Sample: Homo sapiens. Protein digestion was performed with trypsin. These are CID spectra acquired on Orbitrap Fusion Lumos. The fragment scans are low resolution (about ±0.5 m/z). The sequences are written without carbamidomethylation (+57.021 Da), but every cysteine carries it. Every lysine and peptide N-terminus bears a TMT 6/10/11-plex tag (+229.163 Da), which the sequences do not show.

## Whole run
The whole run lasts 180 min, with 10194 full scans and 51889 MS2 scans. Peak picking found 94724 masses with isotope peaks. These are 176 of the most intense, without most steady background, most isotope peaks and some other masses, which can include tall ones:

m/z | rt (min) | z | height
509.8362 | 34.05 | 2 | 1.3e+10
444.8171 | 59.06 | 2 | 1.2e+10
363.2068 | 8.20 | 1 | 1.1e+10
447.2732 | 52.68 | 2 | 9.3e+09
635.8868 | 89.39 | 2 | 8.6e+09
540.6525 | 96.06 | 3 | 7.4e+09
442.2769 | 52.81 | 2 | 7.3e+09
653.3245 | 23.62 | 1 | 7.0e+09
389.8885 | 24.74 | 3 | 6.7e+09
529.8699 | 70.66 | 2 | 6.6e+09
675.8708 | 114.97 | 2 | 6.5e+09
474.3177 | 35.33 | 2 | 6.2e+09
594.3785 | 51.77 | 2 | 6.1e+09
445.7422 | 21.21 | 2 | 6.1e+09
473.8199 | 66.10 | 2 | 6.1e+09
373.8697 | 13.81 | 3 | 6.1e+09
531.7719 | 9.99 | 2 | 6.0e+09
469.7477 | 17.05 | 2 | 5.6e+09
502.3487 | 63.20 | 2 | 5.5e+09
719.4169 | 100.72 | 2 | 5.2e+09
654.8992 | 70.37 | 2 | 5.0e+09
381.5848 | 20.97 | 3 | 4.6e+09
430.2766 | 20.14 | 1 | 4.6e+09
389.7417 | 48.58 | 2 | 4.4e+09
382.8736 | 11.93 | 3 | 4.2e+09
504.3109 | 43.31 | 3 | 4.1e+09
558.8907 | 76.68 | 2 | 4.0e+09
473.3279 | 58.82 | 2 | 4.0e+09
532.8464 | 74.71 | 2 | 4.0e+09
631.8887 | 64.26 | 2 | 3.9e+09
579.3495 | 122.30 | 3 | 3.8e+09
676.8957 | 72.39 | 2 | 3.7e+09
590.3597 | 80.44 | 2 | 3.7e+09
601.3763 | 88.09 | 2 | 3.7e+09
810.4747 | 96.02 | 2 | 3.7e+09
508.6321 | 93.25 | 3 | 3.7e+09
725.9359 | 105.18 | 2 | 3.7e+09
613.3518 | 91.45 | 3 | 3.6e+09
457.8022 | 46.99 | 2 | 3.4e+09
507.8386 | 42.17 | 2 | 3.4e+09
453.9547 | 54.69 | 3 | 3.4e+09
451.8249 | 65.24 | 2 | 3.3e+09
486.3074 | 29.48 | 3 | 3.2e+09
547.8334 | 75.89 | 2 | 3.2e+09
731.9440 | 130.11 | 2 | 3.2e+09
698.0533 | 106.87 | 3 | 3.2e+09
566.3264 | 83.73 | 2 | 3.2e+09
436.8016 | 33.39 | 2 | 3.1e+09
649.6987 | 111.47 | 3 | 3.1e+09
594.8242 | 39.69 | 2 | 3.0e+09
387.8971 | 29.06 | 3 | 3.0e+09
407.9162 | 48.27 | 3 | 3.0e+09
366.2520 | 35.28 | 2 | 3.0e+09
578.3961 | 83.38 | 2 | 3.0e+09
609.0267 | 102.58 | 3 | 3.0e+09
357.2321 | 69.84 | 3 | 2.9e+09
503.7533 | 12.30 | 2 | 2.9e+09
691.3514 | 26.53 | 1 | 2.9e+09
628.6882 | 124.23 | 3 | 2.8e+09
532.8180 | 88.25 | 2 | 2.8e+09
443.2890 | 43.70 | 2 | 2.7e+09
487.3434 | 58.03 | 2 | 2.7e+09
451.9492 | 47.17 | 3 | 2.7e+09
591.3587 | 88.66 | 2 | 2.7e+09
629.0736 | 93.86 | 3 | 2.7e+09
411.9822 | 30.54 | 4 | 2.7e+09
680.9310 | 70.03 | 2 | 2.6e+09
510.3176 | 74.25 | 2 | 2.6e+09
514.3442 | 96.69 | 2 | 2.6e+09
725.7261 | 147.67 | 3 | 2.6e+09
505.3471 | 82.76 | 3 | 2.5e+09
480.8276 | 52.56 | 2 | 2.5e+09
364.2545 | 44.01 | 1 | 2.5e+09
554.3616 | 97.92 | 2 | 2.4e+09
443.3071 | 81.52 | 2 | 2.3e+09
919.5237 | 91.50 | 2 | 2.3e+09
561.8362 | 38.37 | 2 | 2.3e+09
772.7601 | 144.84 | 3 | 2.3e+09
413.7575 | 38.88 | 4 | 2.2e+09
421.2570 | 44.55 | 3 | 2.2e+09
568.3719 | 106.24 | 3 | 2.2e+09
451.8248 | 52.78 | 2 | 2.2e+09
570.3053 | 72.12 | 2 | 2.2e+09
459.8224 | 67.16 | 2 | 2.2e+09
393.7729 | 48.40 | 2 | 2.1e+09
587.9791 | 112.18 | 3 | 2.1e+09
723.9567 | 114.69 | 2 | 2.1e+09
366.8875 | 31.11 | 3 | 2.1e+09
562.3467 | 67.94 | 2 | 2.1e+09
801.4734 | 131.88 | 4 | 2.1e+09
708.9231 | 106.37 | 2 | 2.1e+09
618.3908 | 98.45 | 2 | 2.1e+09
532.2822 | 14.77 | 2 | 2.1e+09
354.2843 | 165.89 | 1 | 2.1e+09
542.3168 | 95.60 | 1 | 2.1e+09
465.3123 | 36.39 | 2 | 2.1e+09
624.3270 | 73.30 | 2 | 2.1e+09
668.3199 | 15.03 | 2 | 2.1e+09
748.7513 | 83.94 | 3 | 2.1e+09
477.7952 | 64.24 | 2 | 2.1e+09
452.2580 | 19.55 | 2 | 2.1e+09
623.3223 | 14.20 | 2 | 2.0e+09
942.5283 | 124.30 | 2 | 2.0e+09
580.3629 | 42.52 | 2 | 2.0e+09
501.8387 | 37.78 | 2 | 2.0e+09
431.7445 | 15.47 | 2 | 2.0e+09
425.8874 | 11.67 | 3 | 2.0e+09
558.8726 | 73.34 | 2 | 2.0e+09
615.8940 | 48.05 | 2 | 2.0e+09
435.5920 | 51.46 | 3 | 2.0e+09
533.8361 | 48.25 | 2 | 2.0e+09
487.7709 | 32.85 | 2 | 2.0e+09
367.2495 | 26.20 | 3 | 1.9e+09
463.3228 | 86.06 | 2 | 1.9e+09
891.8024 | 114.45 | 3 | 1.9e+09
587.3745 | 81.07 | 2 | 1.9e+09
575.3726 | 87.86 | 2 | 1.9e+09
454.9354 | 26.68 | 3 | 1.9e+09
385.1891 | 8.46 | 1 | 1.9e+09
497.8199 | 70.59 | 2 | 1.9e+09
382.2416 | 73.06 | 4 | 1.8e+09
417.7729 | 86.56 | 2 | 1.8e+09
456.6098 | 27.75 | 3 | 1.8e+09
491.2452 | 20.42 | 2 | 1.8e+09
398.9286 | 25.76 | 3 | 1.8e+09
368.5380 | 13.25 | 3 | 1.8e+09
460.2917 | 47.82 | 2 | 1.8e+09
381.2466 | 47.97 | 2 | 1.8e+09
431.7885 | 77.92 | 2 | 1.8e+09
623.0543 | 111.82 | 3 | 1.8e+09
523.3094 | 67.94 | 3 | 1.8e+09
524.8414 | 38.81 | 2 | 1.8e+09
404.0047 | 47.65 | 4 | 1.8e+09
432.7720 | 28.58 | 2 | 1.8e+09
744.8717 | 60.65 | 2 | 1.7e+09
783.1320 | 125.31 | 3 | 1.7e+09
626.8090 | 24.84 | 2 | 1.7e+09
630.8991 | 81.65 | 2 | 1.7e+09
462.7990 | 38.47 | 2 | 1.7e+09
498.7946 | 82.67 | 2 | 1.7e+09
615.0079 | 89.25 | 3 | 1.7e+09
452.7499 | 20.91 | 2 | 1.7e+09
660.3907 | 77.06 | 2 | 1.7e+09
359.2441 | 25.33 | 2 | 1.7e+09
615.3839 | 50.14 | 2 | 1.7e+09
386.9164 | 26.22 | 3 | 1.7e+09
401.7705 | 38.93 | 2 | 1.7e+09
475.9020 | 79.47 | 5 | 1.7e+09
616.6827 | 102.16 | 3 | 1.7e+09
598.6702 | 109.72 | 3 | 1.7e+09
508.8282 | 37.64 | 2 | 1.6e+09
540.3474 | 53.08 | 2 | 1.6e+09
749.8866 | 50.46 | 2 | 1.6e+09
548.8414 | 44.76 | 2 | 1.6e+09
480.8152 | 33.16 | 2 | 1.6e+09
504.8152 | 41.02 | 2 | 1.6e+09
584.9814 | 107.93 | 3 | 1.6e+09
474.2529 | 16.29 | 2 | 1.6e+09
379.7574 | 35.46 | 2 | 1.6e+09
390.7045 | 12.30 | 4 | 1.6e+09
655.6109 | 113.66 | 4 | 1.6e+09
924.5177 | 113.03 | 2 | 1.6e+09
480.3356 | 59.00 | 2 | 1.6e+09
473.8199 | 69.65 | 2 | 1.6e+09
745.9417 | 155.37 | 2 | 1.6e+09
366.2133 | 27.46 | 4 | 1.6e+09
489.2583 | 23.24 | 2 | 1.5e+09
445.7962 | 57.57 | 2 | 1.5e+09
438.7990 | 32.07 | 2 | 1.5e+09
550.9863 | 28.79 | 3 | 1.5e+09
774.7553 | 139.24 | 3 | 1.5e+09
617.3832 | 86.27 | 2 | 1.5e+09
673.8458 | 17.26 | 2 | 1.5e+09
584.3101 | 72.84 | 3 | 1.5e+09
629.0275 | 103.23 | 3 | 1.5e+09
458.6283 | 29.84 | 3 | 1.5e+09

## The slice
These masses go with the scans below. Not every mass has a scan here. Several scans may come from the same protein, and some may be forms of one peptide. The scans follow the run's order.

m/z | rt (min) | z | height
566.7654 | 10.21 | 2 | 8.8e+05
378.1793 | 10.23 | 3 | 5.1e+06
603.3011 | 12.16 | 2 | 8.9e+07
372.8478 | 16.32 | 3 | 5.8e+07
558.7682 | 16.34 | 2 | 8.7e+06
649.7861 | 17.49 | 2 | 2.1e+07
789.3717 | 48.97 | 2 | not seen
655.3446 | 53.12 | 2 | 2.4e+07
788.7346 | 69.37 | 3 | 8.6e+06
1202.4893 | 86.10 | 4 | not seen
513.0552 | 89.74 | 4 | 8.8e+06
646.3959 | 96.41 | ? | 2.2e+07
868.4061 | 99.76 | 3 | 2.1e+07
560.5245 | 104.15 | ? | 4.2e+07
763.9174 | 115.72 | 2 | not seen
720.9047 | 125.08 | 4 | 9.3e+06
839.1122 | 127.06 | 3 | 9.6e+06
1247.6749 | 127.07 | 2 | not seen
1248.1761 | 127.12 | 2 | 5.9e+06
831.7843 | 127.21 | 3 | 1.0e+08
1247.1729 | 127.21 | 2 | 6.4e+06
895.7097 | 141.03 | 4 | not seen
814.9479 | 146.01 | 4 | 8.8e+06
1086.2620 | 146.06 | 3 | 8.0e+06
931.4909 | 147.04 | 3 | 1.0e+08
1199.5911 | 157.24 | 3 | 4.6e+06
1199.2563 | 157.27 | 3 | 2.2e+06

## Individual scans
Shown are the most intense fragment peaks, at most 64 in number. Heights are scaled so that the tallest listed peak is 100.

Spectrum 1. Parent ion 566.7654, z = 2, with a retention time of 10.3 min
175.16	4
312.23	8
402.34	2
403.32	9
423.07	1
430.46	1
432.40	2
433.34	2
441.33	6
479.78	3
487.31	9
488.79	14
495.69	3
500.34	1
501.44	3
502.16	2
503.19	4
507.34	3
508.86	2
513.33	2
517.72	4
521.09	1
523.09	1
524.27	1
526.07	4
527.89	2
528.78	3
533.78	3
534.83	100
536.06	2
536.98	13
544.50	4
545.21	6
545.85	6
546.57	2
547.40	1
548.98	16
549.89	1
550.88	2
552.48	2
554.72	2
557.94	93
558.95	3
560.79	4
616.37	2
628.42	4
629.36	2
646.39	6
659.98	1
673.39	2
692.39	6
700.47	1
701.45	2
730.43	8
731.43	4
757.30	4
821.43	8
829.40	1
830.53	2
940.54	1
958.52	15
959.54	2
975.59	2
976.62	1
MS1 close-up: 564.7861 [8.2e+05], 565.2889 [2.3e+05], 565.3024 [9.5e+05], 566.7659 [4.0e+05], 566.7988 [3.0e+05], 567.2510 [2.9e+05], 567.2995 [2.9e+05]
Top candidate: AEM[Oxidation]DEHR (fairly high)
Fragment annotation:
mz,ion
175.16,y1
312.23,y2
402.34,a2
441.33,y3
557.94,precursor-H2O 2+
692.39,b4
821.43,b5
958.52,b6
959.54,b6 isotope

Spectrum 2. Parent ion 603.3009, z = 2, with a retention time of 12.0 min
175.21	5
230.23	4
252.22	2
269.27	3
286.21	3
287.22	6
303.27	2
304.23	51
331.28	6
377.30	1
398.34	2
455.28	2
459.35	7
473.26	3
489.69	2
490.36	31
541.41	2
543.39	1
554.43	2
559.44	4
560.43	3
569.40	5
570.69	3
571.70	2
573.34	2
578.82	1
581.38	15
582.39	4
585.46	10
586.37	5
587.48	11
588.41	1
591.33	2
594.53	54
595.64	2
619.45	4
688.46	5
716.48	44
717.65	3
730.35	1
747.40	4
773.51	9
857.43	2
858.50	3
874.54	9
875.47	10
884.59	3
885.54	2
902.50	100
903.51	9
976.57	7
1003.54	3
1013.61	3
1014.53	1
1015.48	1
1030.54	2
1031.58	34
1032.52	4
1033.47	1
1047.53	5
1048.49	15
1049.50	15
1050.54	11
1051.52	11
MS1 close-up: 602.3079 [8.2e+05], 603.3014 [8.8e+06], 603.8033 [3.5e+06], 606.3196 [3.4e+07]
Top candidate: TQQEGEER (high)
Fragment annotation:
mz,ion
175.21,y1
286.21,y2-H2O
287.22,y2-NH3
304.23,y2
331.28,b1
459.35,b2
473.26,y4-NH3
490.36,y4
559.44,a3
569.40,b3-H2O
587.48,b3
588.41,b3 isotope
594.53,precursor-H2O 2+
619.45,y5
688.46,a4
716.48,b4
717.65,b4 isotope
747.40,y6
773.51,b5
857.43,y7-H2O
858.50,y7-NH3
874.54,a6
875.47,y7
884.59,b6-H2O
902.50,b6
903.51,b6 isotope
1003.54,a7
1013.61,b7-H2O
1031.58,b7
1032.52,b7 isotope

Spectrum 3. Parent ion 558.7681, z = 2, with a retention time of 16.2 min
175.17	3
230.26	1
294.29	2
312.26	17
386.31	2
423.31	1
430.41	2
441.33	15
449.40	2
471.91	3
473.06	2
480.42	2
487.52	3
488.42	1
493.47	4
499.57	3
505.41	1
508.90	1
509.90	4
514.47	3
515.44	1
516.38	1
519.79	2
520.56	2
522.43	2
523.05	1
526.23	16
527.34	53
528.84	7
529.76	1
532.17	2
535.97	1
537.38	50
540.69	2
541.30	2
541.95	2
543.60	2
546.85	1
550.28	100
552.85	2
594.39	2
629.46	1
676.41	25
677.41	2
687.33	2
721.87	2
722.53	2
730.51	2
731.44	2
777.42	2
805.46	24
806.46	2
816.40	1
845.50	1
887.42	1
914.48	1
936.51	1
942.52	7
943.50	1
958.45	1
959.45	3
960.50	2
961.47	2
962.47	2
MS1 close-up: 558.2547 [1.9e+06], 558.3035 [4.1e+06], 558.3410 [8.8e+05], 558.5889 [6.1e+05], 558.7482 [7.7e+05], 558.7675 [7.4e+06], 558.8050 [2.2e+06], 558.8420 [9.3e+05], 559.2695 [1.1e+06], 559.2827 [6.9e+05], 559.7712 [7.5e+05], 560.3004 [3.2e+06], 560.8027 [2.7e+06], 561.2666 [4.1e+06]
Compared with scan 1, this peptide measures about 15.99 Da lighter. Recurring here: scan 1's y1, y2 and y3. Shifted by that mass: that scan's b4 to 676.41, b5 to 805.46, b6 to 942.52.
Top candidate: AEMDEHR (fairly high)
Fragment annotation:
mz,ion
175.17,y1
312.26,y2
430.41,b2
441.33,y3
676.41,b4
677.41,b4 isotope
805.46,b5
806.46,b5 isotope
942.52,b6
943.50,b6 isotope

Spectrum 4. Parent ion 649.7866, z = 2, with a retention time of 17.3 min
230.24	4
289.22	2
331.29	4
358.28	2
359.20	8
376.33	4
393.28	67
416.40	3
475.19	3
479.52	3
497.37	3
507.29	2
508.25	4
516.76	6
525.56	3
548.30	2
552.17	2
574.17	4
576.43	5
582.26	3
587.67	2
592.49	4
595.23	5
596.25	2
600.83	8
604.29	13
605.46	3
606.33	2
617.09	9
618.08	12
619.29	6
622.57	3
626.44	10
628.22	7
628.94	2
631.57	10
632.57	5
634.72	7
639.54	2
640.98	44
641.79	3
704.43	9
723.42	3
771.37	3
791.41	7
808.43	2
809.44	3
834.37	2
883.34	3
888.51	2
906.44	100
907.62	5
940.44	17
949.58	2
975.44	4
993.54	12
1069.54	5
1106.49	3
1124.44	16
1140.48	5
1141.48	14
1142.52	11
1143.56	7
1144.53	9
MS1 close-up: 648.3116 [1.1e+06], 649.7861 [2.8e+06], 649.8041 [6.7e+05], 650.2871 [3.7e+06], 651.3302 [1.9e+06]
Top candidate: EGCQSDSMR (high)
Fragment annotation:
mz,ion
331.29,a1
359.20,b1
393.28,y3
416.40,b2
508.25,y4
548.30,a3
576.43,b3
595.23,y5
596.25,y5 isotope
640.98,precursor-H2O 2+
704.43,b4
723.42,y6
791.41,b5
883.34,y7
888.51,b6-H2O
906.44,b6
907.62,b6 isotope
940.44,y8
975.44,b7-H2O
993.54,b7
1106.49,b8-H2O
1124.44,b8

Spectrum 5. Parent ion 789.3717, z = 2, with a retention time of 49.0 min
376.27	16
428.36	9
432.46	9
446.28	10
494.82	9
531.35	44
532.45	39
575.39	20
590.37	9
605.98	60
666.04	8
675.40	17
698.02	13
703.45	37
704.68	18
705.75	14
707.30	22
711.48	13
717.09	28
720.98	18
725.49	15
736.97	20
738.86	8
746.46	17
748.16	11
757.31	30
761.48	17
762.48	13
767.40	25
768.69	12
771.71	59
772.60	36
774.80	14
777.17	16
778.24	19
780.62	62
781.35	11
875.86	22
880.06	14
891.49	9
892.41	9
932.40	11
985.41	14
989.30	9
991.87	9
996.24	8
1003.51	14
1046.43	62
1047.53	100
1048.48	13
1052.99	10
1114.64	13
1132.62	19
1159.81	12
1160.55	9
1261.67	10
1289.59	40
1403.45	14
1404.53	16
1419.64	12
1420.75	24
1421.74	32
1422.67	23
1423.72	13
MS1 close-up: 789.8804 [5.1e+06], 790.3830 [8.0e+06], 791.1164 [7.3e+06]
Top candidate: SEEQ[Deamidated]PMDLENR (very low); or SEEQPMDLEN[Deamidated]R (very low)
Positional isomers that this scan does not fully resolve.
Fragment annotation (top candidate):
mz,ion
428.36,b2-H2O
446.28,b2
531.35,y4
575.39,b3
780.62,precursor-H2O 2+
932.40,b6
1003.51,y8
1047.53,b7
1048.48,b7 isotope
1132.62,y9
1160.55,b8
1261.67,y10
1289.59,b9

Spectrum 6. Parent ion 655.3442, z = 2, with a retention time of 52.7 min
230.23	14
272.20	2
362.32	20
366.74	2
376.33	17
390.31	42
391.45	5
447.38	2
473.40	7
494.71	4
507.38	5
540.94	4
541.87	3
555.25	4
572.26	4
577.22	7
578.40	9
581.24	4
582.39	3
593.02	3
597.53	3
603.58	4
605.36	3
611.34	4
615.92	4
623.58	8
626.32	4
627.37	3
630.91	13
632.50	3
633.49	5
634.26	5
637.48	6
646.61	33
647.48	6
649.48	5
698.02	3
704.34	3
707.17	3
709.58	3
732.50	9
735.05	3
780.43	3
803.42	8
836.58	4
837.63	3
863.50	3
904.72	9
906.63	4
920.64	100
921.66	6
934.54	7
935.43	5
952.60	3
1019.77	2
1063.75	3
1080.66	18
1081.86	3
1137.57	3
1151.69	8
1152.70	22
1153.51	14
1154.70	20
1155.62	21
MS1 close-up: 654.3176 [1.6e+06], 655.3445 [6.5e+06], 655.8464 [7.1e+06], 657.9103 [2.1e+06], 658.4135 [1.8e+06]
Top candidate: CPNMAMK (fairly high)
Fragment annotation:
mz,ion
362.32,a1
376.33,y1
390.31,b1
391.45,b1 isotope
507.38,y2
578.40,y3
646.61,precursor-H2O 2+
709.58,y4
732.50,b4
803.42,b5
920.64,y6
921.66,y6 isotope
934.54,b6
935.43,b6 isotope

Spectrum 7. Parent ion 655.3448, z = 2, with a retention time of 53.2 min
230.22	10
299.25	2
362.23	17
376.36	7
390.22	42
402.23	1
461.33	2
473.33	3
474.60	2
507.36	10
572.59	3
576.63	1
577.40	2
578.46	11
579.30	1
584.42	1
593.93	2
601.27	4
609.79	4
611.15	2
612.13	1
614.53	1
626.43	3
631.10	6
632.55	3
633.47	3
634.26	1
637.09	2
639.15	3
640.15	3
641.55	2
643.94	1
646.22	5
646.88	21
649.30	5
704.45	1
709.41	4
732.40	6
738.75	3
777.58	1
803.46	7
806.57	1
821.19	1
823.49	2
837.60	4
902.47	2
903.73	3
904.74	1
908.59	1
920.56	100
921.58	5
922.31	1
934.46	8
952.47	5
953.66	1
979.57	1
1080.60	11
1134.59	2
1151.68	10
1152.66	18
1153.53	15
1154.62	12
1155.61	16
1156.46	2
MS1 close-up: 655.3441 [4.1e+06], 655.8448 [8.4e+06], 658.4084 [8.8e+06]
Same precursor as scan 6. The peaks in common include scan 6's b4, b5, b6, y1, y2, y3, y4 and y6.
Top candidate: CPNMAMK (high)
Fragment annotation:
mz,ion
362.23,a1
376.36,y1
390.22,b1
507.36,y2
578.46,y3
579.30,y3 isotope
601.27,b3
709.41,y4
732.40,b4
803.46,b5
823.49,y5
920.56,y6
921.58,y6 isotope
934.46,b6

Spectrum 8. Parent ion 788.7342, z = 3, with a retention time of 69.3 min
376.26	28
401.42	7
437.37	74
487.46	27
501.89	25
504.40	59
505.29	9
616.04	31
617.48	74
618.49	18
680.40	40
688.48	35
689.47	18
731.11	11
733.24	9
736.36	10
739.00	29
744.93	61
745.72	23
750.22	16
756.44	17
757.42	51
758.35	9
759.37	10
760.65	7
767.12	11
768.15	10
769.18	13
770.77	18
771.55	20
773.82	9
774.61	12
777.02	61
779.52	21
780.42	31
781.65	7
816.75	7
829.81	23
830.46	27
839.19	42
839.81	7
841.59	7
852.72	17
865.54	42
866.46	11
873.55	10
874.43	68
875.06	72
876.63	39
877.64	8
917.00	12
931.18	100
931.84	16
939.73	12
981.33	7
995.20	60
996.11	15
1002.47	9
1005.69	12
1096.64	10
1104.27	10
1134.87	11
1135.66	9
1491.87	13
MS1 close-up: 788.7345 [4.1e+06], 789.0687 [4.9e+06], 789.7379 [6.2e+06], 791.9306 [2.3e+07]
Top candidate: RGEGEDEVEEESTALQK (high)
Fragment annotation:
mz,ion
376.26,y1
437.37,b6 2+
501.89,b7 2+
504.40,y2
505.29,y2 isotope
616.04,b9 2+
617.48,y3
618.49,y3 isotope
680.40,b10 2+
688.48,y4
689.47,y4 isotope
744.93,b11 2+
771.55,y5-H2O
779.52,b12-H2O 2+
839.19,b13 2+
865.54,b14-H2O 2+
873.55,b6
874.43,b14 2+
876.63,y6
877.64,y6 isotope
931.18,b15 2+
995.20,b16 2+
1002.47,b7
1005.69,y7
1491.87,y11

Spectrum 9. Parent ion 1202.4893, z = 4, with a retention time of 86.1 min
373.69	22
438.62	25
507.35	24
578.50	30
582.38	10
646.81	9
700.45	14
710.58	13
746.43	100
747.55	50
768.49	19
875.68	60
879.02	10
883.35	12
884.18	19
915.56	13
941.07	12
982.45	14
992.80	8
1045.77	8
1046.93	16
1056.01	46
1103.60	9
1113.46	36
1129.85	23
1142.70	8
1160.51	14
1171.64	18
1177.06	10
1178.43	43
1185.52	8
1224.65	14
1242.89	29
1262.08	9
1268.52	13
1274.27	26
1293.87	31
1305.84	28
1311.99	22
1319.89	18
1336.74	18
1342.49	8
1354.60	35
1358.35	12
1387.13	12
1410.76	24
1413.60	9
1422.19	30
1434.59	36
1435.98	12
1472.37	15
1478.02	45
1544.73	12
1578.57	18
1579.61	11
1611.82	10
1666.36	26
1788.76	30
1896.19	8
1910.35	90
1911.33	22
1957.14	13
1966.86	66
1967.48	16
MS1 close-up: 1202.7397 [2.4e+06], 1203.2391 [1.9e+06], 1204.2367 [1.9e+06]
Top candidate: KEDSDEEEDDDSEEDEEDDEDEDEDEDEIEPAAMK (high)
Fragment annotation:
mz,ion
438.62,y6 2+
507.35,y2
578.50,y3
646.81,b7 2+
746.43,y5
747.55,y5 isotope
768.49,b9 2+
875.68,y6
883.35,b11 2+
1056.01,b14 2+
1113.46,b15 2+
1178.43,b16 2+
1242.89,b17 2+
1422.19,b20 2+
1478.02,y23 2+
1666.36,b24 2+
1910.35,b28 2+
1966.86,b29 2+

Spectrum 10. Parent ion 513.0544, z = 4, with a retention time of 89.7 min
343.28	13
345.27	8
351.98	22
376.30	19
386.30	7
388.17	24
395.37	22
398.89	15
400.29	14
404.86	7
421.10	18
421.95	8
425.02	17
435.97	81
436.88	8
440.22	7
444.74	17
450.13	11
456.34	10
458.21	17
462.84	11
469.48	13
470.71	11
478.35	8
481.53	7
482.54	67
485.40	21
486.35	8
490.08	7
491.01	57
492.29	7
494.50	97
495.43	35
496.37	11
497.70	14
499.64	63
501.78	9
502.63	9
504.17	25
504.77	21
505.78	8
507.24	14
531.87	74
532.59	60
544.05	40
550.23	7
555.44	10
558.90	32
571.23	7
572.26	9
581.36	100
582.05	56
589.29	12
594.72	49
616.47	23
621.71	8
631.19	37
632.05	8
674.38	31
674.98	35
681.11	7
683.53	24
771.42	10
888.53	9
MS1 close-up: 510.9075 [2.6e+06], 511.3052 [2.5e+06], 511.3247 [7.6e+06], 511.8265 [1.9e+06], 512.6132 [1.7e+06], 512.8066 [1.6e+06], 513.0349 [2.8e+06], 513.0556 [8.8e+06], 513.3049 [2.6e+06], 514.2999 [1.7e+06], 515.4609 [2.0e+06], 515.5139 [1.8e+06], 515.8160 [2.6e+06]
Top candidate: ACQLSVVVDDKK (high)
Fragment annotation:
mz,ion
376.30,y1
388.17,y6 3+
425.02,y3 2+
435.97,b6-H2O 2+
444.74,b6 2+
482.54,y4 2+
494.50,b7 2+
531.87,y5 2+
544.05,b8 2+
571.23,b3-H2O
581.36,y6 2+
589.29,b3
631.19,y7 2+
674.38,y8 2+
771.42,b5-H2O
888.53,b6

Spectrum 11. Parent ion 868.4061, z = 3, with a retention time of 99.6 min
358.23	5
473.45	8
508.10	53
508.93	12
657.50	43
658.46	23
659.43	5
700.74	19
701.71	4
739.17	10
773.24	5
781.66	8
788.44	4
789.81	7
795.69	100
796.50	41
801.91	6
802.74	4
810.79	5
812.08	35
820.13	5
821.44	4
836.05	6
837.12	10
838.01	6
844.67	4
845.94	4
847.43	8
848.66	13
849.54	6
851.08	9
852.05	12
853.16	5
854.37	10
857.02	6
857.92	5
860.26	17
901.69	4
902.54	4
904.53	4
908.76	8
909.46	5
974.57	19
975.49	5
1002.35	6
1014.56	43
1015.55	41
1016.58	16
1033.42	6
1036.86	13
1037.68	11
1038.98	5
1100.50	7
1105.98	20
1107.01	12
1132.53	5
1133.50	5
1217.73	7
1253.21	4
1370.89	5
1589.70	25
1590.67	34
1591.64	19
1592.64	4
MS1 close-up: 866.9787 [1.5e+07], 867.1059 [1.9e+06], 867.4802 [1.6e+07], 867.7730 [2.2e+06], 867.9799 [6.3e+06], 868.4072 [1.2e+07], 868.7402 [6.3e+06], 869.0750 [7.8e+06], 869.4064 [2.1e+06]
Top candidate: EADDDEEVDDNIPEMPSPK (fairly high)
Fragment annotation:
mz,ion
358.23,y1-H2O
473.45,y2
508.10,y7 2+
657.50,y4
658.46,y4 isotope
739.17,b11 2+
788.44,y5
795.69,b12 2+
904.53,b6
1014.56,y7
1033.42,b7
1132.53,b8
1589.70,b12

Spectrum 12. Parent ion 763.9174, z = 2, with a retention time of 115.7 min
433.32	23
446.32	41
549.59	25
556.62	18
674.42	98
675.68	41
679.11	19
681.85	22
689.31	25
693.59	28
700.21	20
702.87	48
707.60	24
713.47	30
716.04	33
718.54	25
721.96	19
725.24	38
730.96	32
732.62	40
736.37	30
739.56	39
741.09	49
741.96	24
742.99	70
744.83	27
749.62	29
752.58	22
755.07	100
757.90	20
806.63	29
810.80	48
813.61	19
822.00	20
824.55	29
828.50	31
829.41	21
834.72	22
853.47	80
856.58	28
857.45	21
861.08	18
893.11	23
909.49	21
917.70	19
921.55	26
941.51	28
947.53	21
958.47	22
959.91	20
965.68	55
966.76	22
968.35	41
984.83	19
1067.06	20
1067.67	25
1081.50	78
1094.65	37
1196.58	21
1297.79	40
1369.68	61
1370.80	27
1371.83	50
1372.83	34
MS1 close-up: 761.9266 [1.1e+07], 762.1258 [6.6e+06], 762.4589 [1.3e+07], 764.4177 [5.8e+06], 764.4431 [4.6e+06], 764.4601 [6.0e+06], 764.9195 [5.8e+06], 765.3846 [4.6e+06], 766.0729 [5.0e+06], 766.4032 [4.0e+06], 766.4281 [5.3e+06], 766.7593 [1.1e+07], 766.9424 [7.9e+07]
Top candidate: TDLDCIFGK (high)
Fragment annotation:
mz,ion
433.32,y2
446.32,b2
674.42,b4
693.59,y4
755.07,precursor-H2O 2+
853.47,y5
947.53,b6
968.35,y6
1081.50,y7
1094.65,b7
1196.58,y8

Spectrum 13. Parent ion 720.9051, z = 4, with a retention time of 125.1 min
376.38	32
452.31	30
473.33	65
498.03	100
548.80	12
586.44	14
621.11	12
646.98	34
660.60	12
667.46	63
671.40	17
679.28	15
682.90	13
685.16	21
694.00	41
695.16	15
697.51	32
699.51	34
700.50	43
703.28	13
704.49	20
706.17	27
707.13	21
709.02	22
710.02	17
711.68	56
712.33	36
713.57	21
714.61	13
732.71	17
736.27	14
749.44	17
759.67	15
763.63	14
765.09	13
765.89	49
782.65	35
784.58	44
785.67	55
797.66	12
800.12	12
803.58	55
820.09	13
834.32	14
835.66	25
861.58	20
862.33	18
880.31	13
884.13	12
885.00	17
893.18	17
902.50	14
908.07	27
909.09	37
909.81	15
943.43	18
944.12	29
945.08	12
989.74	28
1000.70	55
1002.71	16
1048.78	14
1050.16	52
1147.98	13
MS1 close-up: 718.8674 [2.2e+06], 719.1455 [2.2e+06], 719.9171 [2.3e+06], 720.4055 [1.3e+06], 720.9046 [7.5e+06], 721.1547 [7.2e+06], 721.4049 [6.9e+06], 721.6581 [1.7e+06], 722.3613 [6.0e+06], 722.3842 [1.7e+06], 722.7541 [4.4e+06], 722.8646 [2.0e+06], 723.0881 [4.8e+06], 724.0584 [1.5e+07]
Top candidate: FVASKPLEEEEMEVPVLPK with a sodium ion in place of a proton (+21.982 Da); the site is not settled (fairly high)
Fragment annotation:
mz,ion
376.38,y1
473.33,y2
586.44,y3
646.98,y9 2+
667.46,y4-H2O
711.68,y10 2+
782.65,y5
1000.70,b13 2+
1050.16,b14 2+

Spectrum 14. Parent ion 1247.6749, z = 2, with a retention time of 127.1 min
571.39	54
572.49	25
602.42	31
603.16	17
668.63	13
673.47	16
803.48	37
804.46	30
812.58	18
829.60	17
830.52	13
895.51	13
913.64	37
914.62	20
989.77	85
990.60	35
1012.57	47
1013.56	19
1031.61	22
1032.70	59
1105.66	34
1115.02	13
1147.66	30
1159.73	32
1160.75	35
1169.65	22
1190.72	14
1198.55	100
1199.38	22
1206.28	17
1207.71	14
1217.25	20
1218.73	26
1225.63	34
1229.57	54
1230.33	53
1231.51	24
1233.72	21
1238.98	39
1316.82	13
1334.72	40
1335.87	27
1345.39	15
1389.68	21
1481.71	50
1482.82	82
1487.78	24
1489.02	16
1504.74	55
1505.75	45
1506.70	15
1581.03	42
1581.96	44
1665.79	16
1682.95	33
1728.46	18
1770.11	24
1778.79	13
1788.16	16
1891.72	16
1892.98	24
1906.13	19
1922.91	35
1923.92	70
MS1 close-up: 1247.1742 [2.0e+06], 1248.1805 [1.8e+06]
Top candidate: LNNPGSTVFTEDCNILLK isolated at M+1 (high)
Fragment annotation:
mz,ion
571.39,b3
572.49,b3 isotope
602.42,y3
812.58,b6 or y5-NH3
829.60,y5
895.51,b7-H2O
913.64,b7 or y14 2+
989.77,y6
990.60,y6 isotope
1012.57,b8
1013.56,b8 isotope
1159.73,b9
1233.72,y8
1316.82,y9-H2O
1334.72,y9
1335.87,y9 isotope
1389.68,b11
1481.71,y10
1487.78,b12-NH3
1504.74,b12
1505.75,b12 isotope
1581.03,y11
1581.96,y11 isotope
1778.79,b14
1891.72,b15
1922.91,y15

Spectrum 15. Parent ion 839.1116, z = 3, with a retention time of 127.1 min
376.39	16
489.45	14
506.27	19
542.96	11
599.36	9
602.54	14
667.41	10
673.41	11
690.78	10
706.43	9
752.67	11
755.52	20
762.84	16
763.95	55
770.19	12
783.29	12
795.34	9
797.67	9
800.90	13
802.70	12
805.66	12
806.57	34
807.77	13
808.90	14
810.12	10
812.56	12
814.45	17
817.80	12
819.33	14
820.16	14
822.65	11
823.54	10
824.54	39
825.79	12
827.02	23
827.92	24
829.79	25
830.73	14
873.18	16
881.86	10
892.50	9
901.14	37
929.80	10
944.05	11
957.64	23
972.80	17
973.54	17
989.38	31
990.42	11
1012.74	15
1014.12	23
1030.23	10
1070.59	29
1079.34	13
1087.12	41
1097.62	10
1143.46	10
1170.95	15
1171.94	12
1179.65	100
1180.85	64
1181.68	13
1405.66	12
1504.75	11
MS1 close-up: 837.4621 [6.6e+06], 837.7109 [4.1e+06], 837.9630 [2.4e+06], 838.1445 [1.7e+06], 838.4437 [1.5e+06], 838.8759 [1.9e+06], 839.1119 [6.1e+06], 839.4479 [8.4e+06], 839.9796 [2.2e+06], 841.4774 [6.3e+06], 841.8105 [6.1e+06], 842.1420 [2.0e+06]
Top candidate: no confident match

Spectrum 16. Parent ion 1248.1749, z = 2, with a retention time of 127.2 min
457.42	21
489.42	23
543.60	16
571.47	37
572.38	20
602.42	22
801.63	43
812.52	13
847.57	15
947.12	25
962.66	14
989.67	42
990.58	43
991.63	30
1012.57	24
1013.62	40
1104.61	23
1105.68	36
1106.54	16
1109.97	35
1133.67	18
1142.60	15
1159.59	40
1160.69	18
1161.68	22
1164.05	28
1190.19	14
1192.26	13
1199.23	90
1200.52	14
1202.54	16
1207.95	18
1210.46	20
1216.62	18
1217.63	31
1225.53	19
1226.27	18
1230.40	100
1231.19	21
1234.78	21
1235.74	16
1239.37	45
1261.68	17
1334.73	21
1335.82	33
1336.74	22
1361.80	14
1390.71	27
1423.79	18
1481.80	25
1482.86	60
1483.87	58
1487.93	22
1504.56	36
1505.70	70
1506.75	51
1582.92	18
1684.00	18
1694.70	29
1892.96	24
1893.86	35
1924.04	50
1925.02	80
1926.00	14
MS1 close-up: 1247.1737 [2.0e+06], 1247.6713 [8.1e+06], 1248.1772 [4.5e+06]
Top candidate: LNNPGSTVFTEDCN[Deamidated]ILLK isolated at M+1 (low); or LNN[Deamidated]PGSTVFTEDCNILLK isolated at M+1 (very low); or LN[Deamidated]NPGSTVFTEDCNILLK isolated at M+1 (very low); or LNNPGSTVFTEDCNILLK isolated at M+2 (very low)
Either deamidation, or the instrument picked a heavier isotope.
Fragment annotation (top candidate):
mz,ion
457.42,b2
489.42,y2
571.47,b3
602.42,y3
812.52,b6
962.66,y15 2+
990.58,y6
991.63,y6 isotope
1012.57,b8
1105.68,y7
1106.54,y7 isotope
1142.60,b9-NH3
1159.59,b9
1160.69,b9 isotope
1216.62,y8-H2O
1234.78,y8
1235.74,y8 isotope
1335.82,y9
1336.74,y9 isotope
1361.80,a11
1482.86,y10
1483.87,y10 isotope
1504.56,b12
1892.96,b15
1924.04,y15

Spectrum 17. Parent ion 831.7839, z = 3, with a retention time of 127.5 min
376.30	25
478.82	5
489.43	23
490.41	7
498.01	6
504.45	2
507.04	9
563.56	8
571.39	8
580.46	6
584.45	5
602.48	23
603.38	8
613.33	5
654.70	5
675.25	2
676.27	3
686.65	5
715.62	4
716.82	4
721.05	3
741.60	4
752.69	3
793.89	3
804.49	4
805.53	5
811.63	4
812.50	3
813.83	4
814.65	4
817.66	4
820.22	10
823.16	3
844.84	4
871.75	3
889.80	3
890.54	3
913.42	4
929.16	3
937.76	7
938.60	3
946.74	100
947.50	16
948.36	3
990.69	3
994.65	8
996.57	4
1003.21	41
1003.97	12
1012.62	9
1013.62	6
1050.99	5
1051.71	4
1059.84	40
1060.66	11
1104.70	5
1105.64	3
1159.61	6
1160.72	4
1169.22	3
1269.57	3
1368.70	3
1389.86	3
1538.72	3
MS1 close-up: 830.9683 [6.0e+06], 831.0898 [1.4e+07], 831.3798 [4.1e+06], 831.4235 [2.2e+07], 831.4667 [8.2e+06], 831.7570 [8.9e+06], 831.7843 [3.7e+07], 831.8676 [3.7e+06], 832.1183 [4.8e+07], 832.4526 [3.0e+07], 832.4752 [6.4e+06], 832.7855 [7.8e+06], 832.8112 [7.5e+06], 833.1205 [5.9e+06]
Top candidate: LNNPGSTVFTEDCNILLK (high)
Fragment annotation:
mz,ion
376.30,y1
489.43,y2
490.41,y2 isotope
507.04,b8 2+
571.39,b3
580.46,b9 2+
584.45,y3-H2O
602.48,y3
603.38,y3 isotope
715.62,y4
741.60,y10 2+
811.63,y5-H2O
946.74,b15 2+
1003.21,b16 2+
1012.62,b8
1013.62,b8 isotope
1059.84,b17 2+
1104.70,y7
1105.64,y7 isotope
1159.61,b9
1160.72,b9 isotope
1389.86,b11

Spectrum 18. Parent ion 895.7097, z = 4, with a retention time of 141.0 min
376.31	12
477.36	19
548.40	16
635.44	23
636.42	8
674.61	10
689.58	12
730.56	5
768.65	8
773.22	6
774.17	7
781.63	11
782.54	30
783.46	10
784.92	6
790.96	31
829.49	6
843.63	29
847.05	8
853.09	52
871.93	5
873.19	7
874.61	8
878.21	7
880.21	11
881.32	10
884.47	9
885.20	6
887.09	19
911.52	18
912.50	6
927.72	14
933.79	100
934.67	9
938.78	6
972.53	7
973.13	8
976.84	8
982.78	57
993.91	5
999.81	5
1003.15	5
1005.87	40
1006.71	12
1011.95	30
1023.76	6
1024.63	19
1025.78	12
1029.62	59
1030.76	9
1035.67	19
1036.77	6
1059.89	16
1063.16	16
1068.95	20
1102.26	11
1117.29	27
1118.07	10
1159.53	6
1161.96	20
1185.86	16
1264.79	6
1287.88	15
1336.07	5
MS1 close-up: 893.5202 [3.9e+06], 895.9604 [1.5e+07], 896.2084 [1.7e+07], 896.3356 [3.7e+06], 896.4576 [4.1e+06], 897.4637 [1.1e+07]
Top candidate: VATTAGLYGSNLMEHTEIDHWLEFSATK (high)
Fragment annotation:
mz,ion
376.31,y1
477.36,y2
548.40,y3
635.44,y4
636.42,y4 isotope
674.61,y9 2+
689.58,b12 2+
730.56,b6
782.54,y5
783.46,y5 isotope
790.96,b20 3+
843.63,b7
853.09,y12 2+ or b21 3+
911.52,y6
912.50,y6 isotope
933.79,b23 3+
938.78,b16 2+
982.78,b24 3+
1003.15,b17 2+
1011.95,b25 3+
1024.63,y7
1025.78,y7 isotope
1035.67,a9
1059.89,b18 2+
1068.95,b27 3+
1102.26,y16 2+
1117.29,b19 2+
1185.86,b20 2+
1264.79,b11
1287.88,y20 2+

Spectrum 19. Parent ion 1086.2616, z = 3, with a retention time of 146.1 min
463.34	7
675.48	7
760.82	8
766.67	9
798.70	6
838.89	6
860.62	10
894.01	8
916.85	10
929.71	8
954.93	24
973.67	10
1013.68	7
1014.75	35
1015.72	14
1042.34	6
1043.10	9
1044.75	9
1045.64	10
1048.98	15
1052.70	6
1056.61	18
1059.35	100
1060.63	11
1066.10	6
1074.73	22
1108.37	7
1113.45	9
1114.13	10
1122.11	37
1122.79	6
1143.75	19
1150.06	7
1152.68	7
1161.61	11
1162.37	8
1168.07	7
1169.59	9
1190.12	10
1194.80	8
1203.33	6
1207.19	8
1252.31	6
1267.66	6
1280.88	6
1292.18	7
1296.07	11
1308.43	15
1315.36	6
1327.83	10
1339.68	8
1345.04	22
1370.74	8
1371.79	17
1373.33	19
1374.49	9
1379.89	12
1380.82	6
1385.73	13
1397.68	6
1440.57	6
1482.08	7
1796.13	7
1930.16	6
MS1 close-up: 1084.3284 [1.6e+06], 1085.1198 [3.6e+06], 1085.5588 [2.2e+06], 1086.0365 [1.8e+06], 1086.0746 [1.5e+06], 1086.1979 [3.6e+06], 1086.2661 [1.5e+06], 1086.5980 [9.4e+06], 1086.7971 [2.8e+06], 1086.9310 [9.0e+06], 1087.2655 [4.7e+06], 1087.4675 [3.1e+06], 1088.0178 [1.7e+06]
Top candidate: TLVDMALTSPLQDDSINQAPLEIVSK (fairly high)
Fragment annotation:
mz,ion
463.34,y2
675.48,y4
860.62,b6
973.67,b7
1013.68,b17-H2O 2+
1014.75,y7
1015.72,y7 isotope
1048.98,y17 2+
1056.61,b8-H2O
1074.73,b8
1113.45,b19-H2O 2+
1122.11,b19 2+
1143.75,b9-H2O
1161.61,b9 or b20-H2O 2+
1327.83,y10
1371.79,b11
1930.16,b16

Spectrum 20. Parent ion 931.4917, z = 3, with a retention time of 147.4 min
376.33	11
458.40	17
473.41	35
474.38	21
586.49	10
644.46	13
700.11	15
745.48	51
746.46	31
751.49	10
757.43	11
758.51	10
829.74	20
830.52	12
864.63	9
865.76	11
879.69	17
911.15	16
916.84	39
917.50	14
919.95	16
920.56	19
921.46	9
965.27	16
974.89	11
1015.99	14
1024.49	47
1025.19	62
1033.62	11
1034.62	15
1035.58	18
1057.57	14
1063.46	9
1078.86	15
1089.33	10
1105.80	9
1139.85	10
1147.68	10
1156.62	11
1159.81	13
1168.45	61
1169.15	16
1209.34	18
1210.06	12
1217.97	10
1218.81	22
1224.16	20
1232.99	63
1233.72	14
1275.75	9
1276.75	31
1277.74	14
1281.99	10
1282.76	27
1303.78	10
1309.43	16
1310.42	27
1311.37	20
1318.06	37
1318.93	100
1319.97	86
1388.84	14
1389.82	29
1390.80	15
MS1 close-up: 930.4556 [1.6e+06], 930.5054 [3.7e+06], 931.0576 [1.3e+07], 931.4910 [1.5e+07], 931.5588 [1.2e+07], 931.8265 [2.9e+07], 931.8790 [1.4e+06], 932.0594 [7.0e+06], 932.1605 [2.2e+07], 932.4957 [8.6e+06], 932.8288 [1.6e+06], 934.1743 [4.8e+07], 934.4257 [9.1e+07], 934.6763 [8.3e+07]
Top candidate: none found

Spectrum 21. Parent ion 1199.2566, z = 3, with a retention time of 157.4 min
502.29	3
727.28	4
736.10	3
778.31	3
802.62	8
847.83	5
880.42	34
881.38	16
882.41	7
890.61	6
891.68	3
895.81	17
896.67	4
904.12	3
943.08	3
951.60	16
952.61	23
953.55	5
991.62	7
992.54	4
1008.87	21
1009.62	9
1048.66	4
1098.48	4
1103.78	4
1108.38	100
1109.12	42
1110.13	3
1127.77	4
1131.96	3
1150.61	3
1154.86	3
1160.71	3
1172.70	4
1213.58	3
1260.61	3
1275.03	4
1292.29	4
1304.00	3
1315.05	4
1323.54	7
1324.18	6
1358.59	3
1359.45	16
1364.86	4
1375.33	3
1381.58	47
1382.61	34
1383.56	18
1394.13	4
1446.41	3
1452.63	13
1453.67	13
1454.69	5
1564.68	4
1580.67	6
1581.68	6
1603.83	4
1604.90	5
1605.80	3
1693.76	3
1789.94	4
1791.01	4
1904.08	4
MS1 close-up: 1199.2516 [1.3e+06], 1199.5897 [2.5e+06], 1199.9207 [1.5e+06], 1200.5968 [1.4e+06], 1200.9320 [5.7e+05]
Top candidate: FSLEALTGPDTELWLIQAPADFAPECFN[Deamidated]GR (medium)
Fragment annotation:
mz,ion
802.62,b13 2+
880.42,y7
881.38,y7 isotope
890.61,b6
891.68,b6 isotope
895.81,b14 2+ or y16-NH3 2+
904.12,y16 2+
943.08,b15-H2O 2+
951.60,y8 or b15 2+
991.62,b7
992.54,b7 isotope
1008.87,b16 2+
1048.66,b8
1098.48,y9
1108.38,b18 2+
1109.12,y19-H2O 2+
1127.77,b9-H2O
1213.58,y10
1260.61,b10
1381.58,y12
1382.61,y12 isotope
1452.63,y13
1453.67,y13 isotope
1580.67,y14
1581.68,y14 isotope
1603.83,b13
1604.90,b13 isotope
1693.76,y15
1789.94,b14
1791.01,b14 isotope

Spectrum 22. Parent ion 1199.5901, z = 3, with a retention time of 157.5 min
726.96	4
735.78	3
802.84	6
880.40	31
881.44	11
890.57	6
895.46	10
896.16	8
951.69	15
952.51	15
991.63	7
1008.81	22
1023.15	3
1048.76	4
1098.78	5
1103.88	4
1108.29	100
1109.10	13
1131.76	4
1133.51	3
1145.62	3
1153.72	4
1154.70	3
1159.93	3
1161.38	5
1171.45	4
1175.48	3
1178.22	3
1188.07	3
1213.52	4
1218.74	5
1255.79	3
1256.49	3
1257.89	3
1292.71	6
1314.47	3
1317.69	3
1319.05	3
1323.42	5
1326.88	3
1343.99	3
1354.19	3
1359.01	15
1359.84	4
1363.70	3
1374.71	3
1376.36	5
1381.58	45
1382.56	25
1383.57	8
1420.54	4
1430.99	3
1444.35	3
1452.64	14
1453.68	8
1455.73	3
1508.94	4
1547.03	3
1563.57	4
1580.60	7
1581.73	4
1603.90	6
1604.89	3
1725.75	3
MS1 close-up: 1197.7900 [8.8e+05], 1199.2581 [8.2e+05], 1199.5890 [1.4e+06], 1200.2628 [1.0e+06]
Top candidate: FSLEALTGPDTELWLIQAPADFAPECFN[Deamidated]GR isolated at M+1 (low)
Fragment annotation:
mz,ion
880.40,y7
881.44,y7 isotope
890.57,b6
991.63,b7
1008.81,b16 2+
1048.76,b8
1108.29,b18 2+
1145.62,b9
1213.52,y10
1323.42,b22 2+
1359.01,b23 2+
1363.70,y12-H2O
1381.58,y12
1382.56,y12 isotope
1452.64,y13
1453.68,y13 isotope
1603.90,b13
1604.89,b13 isotope

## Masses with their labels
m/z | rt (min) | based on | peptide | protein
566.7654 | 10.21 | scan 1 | AEM[Oxidation]DEHR | TAOK1 (or a close relative)
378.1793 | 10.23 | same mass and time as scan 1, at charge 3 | AEM[Oxidation]DEHR | TAOK1 (or a close relative)
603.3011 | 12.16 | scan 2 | TQQEGEER | NOP14
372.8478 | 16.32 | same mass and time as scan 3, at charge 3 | AEMDEHR | TAOK1 (or a close relative)
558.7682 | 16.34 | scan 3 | AEMDEHR | TAOK1 (or a close relative)
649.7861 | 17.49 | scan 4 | EGCQSDSMR | BPTF
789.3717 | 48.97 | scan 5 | SEEQ[Deamidated]PMDLENR (only a guess) | RSF1, if the peptide is right
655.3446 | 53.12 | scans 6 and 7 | CPNMAMK | DNMT1
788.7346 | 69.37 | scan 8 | RGEGEDEVEEESTALQK | RSF1
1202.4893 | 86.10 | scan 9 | KEDSDEEEDDDSEEDEEDDEDEDEDEDEIEPAAMK | NCL
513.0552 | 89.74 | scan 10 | ACQLSVVVDDKK | DNMT1
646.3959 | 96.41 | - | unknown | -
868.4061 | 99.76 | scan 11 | EADDDEEVDDNIPEMPSPK | DNMT1
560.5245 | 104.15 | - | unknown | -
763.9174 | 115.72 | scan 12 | TDLDCIFGK | PINX1
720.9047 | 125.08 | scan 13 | FVASKPLEEEEMEVPVLPK with a sodium ion in place of a proton (+21.982 Da) (unlocalised) | NUP153
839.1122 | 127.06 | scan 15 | unknown | -
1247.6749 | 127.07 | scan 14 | LNNPGSTVFTEDCNILLK isolated at M+1 | DNMT1
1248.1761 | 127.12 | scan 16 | LNNPGSTVFTEDCN[Deamidated]ILLK isolated at M+1 (uncertain) | DNMT1
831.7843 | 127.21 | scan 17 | LNNPGSTVFTEDCNILLK | DNMT1
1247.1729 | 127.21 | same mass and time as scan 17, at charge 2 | LNNPGSTVFTEDCNILLK | DNMT1
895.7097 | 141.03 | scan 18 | VATTAGLYGSNLMEHTEIDHWLEFSATK | EPRS1
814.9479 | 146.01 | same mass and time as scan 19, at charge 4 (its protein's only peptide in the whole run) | TLVDMALTSPLQDDSINQAPLEIVSK | CMIP (rests on one peptide)
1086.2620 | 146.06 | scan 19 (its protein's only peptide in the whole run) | TLVDMALTSPLQDDSINQAPLEIVSK | CMIP (rests on one peptide)
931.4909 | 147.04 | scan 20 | unknown | -
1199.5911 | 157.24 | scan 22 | FSLEALTGPDTELWLIQAPADFAPECFN[Deamidated]GR isolated at M+1 (uncertain) | POLR1G, if the peptide is right
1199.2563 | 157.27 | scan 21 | FSLEALTGPDTELWLIQAPADFAPECFN[Deamidated]GR (uncertain) | POLR1G, if the peptide is right

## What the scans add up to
- Scans 6, 7, 10, 11, 14, 16 and 17: 4 peptides of DNA (cytosine-5)-methyltransferase 1 (DNMT1, P26358). These scans cover residues 691-716, 1179-1196 and 1338-1349 of its 1616 residues.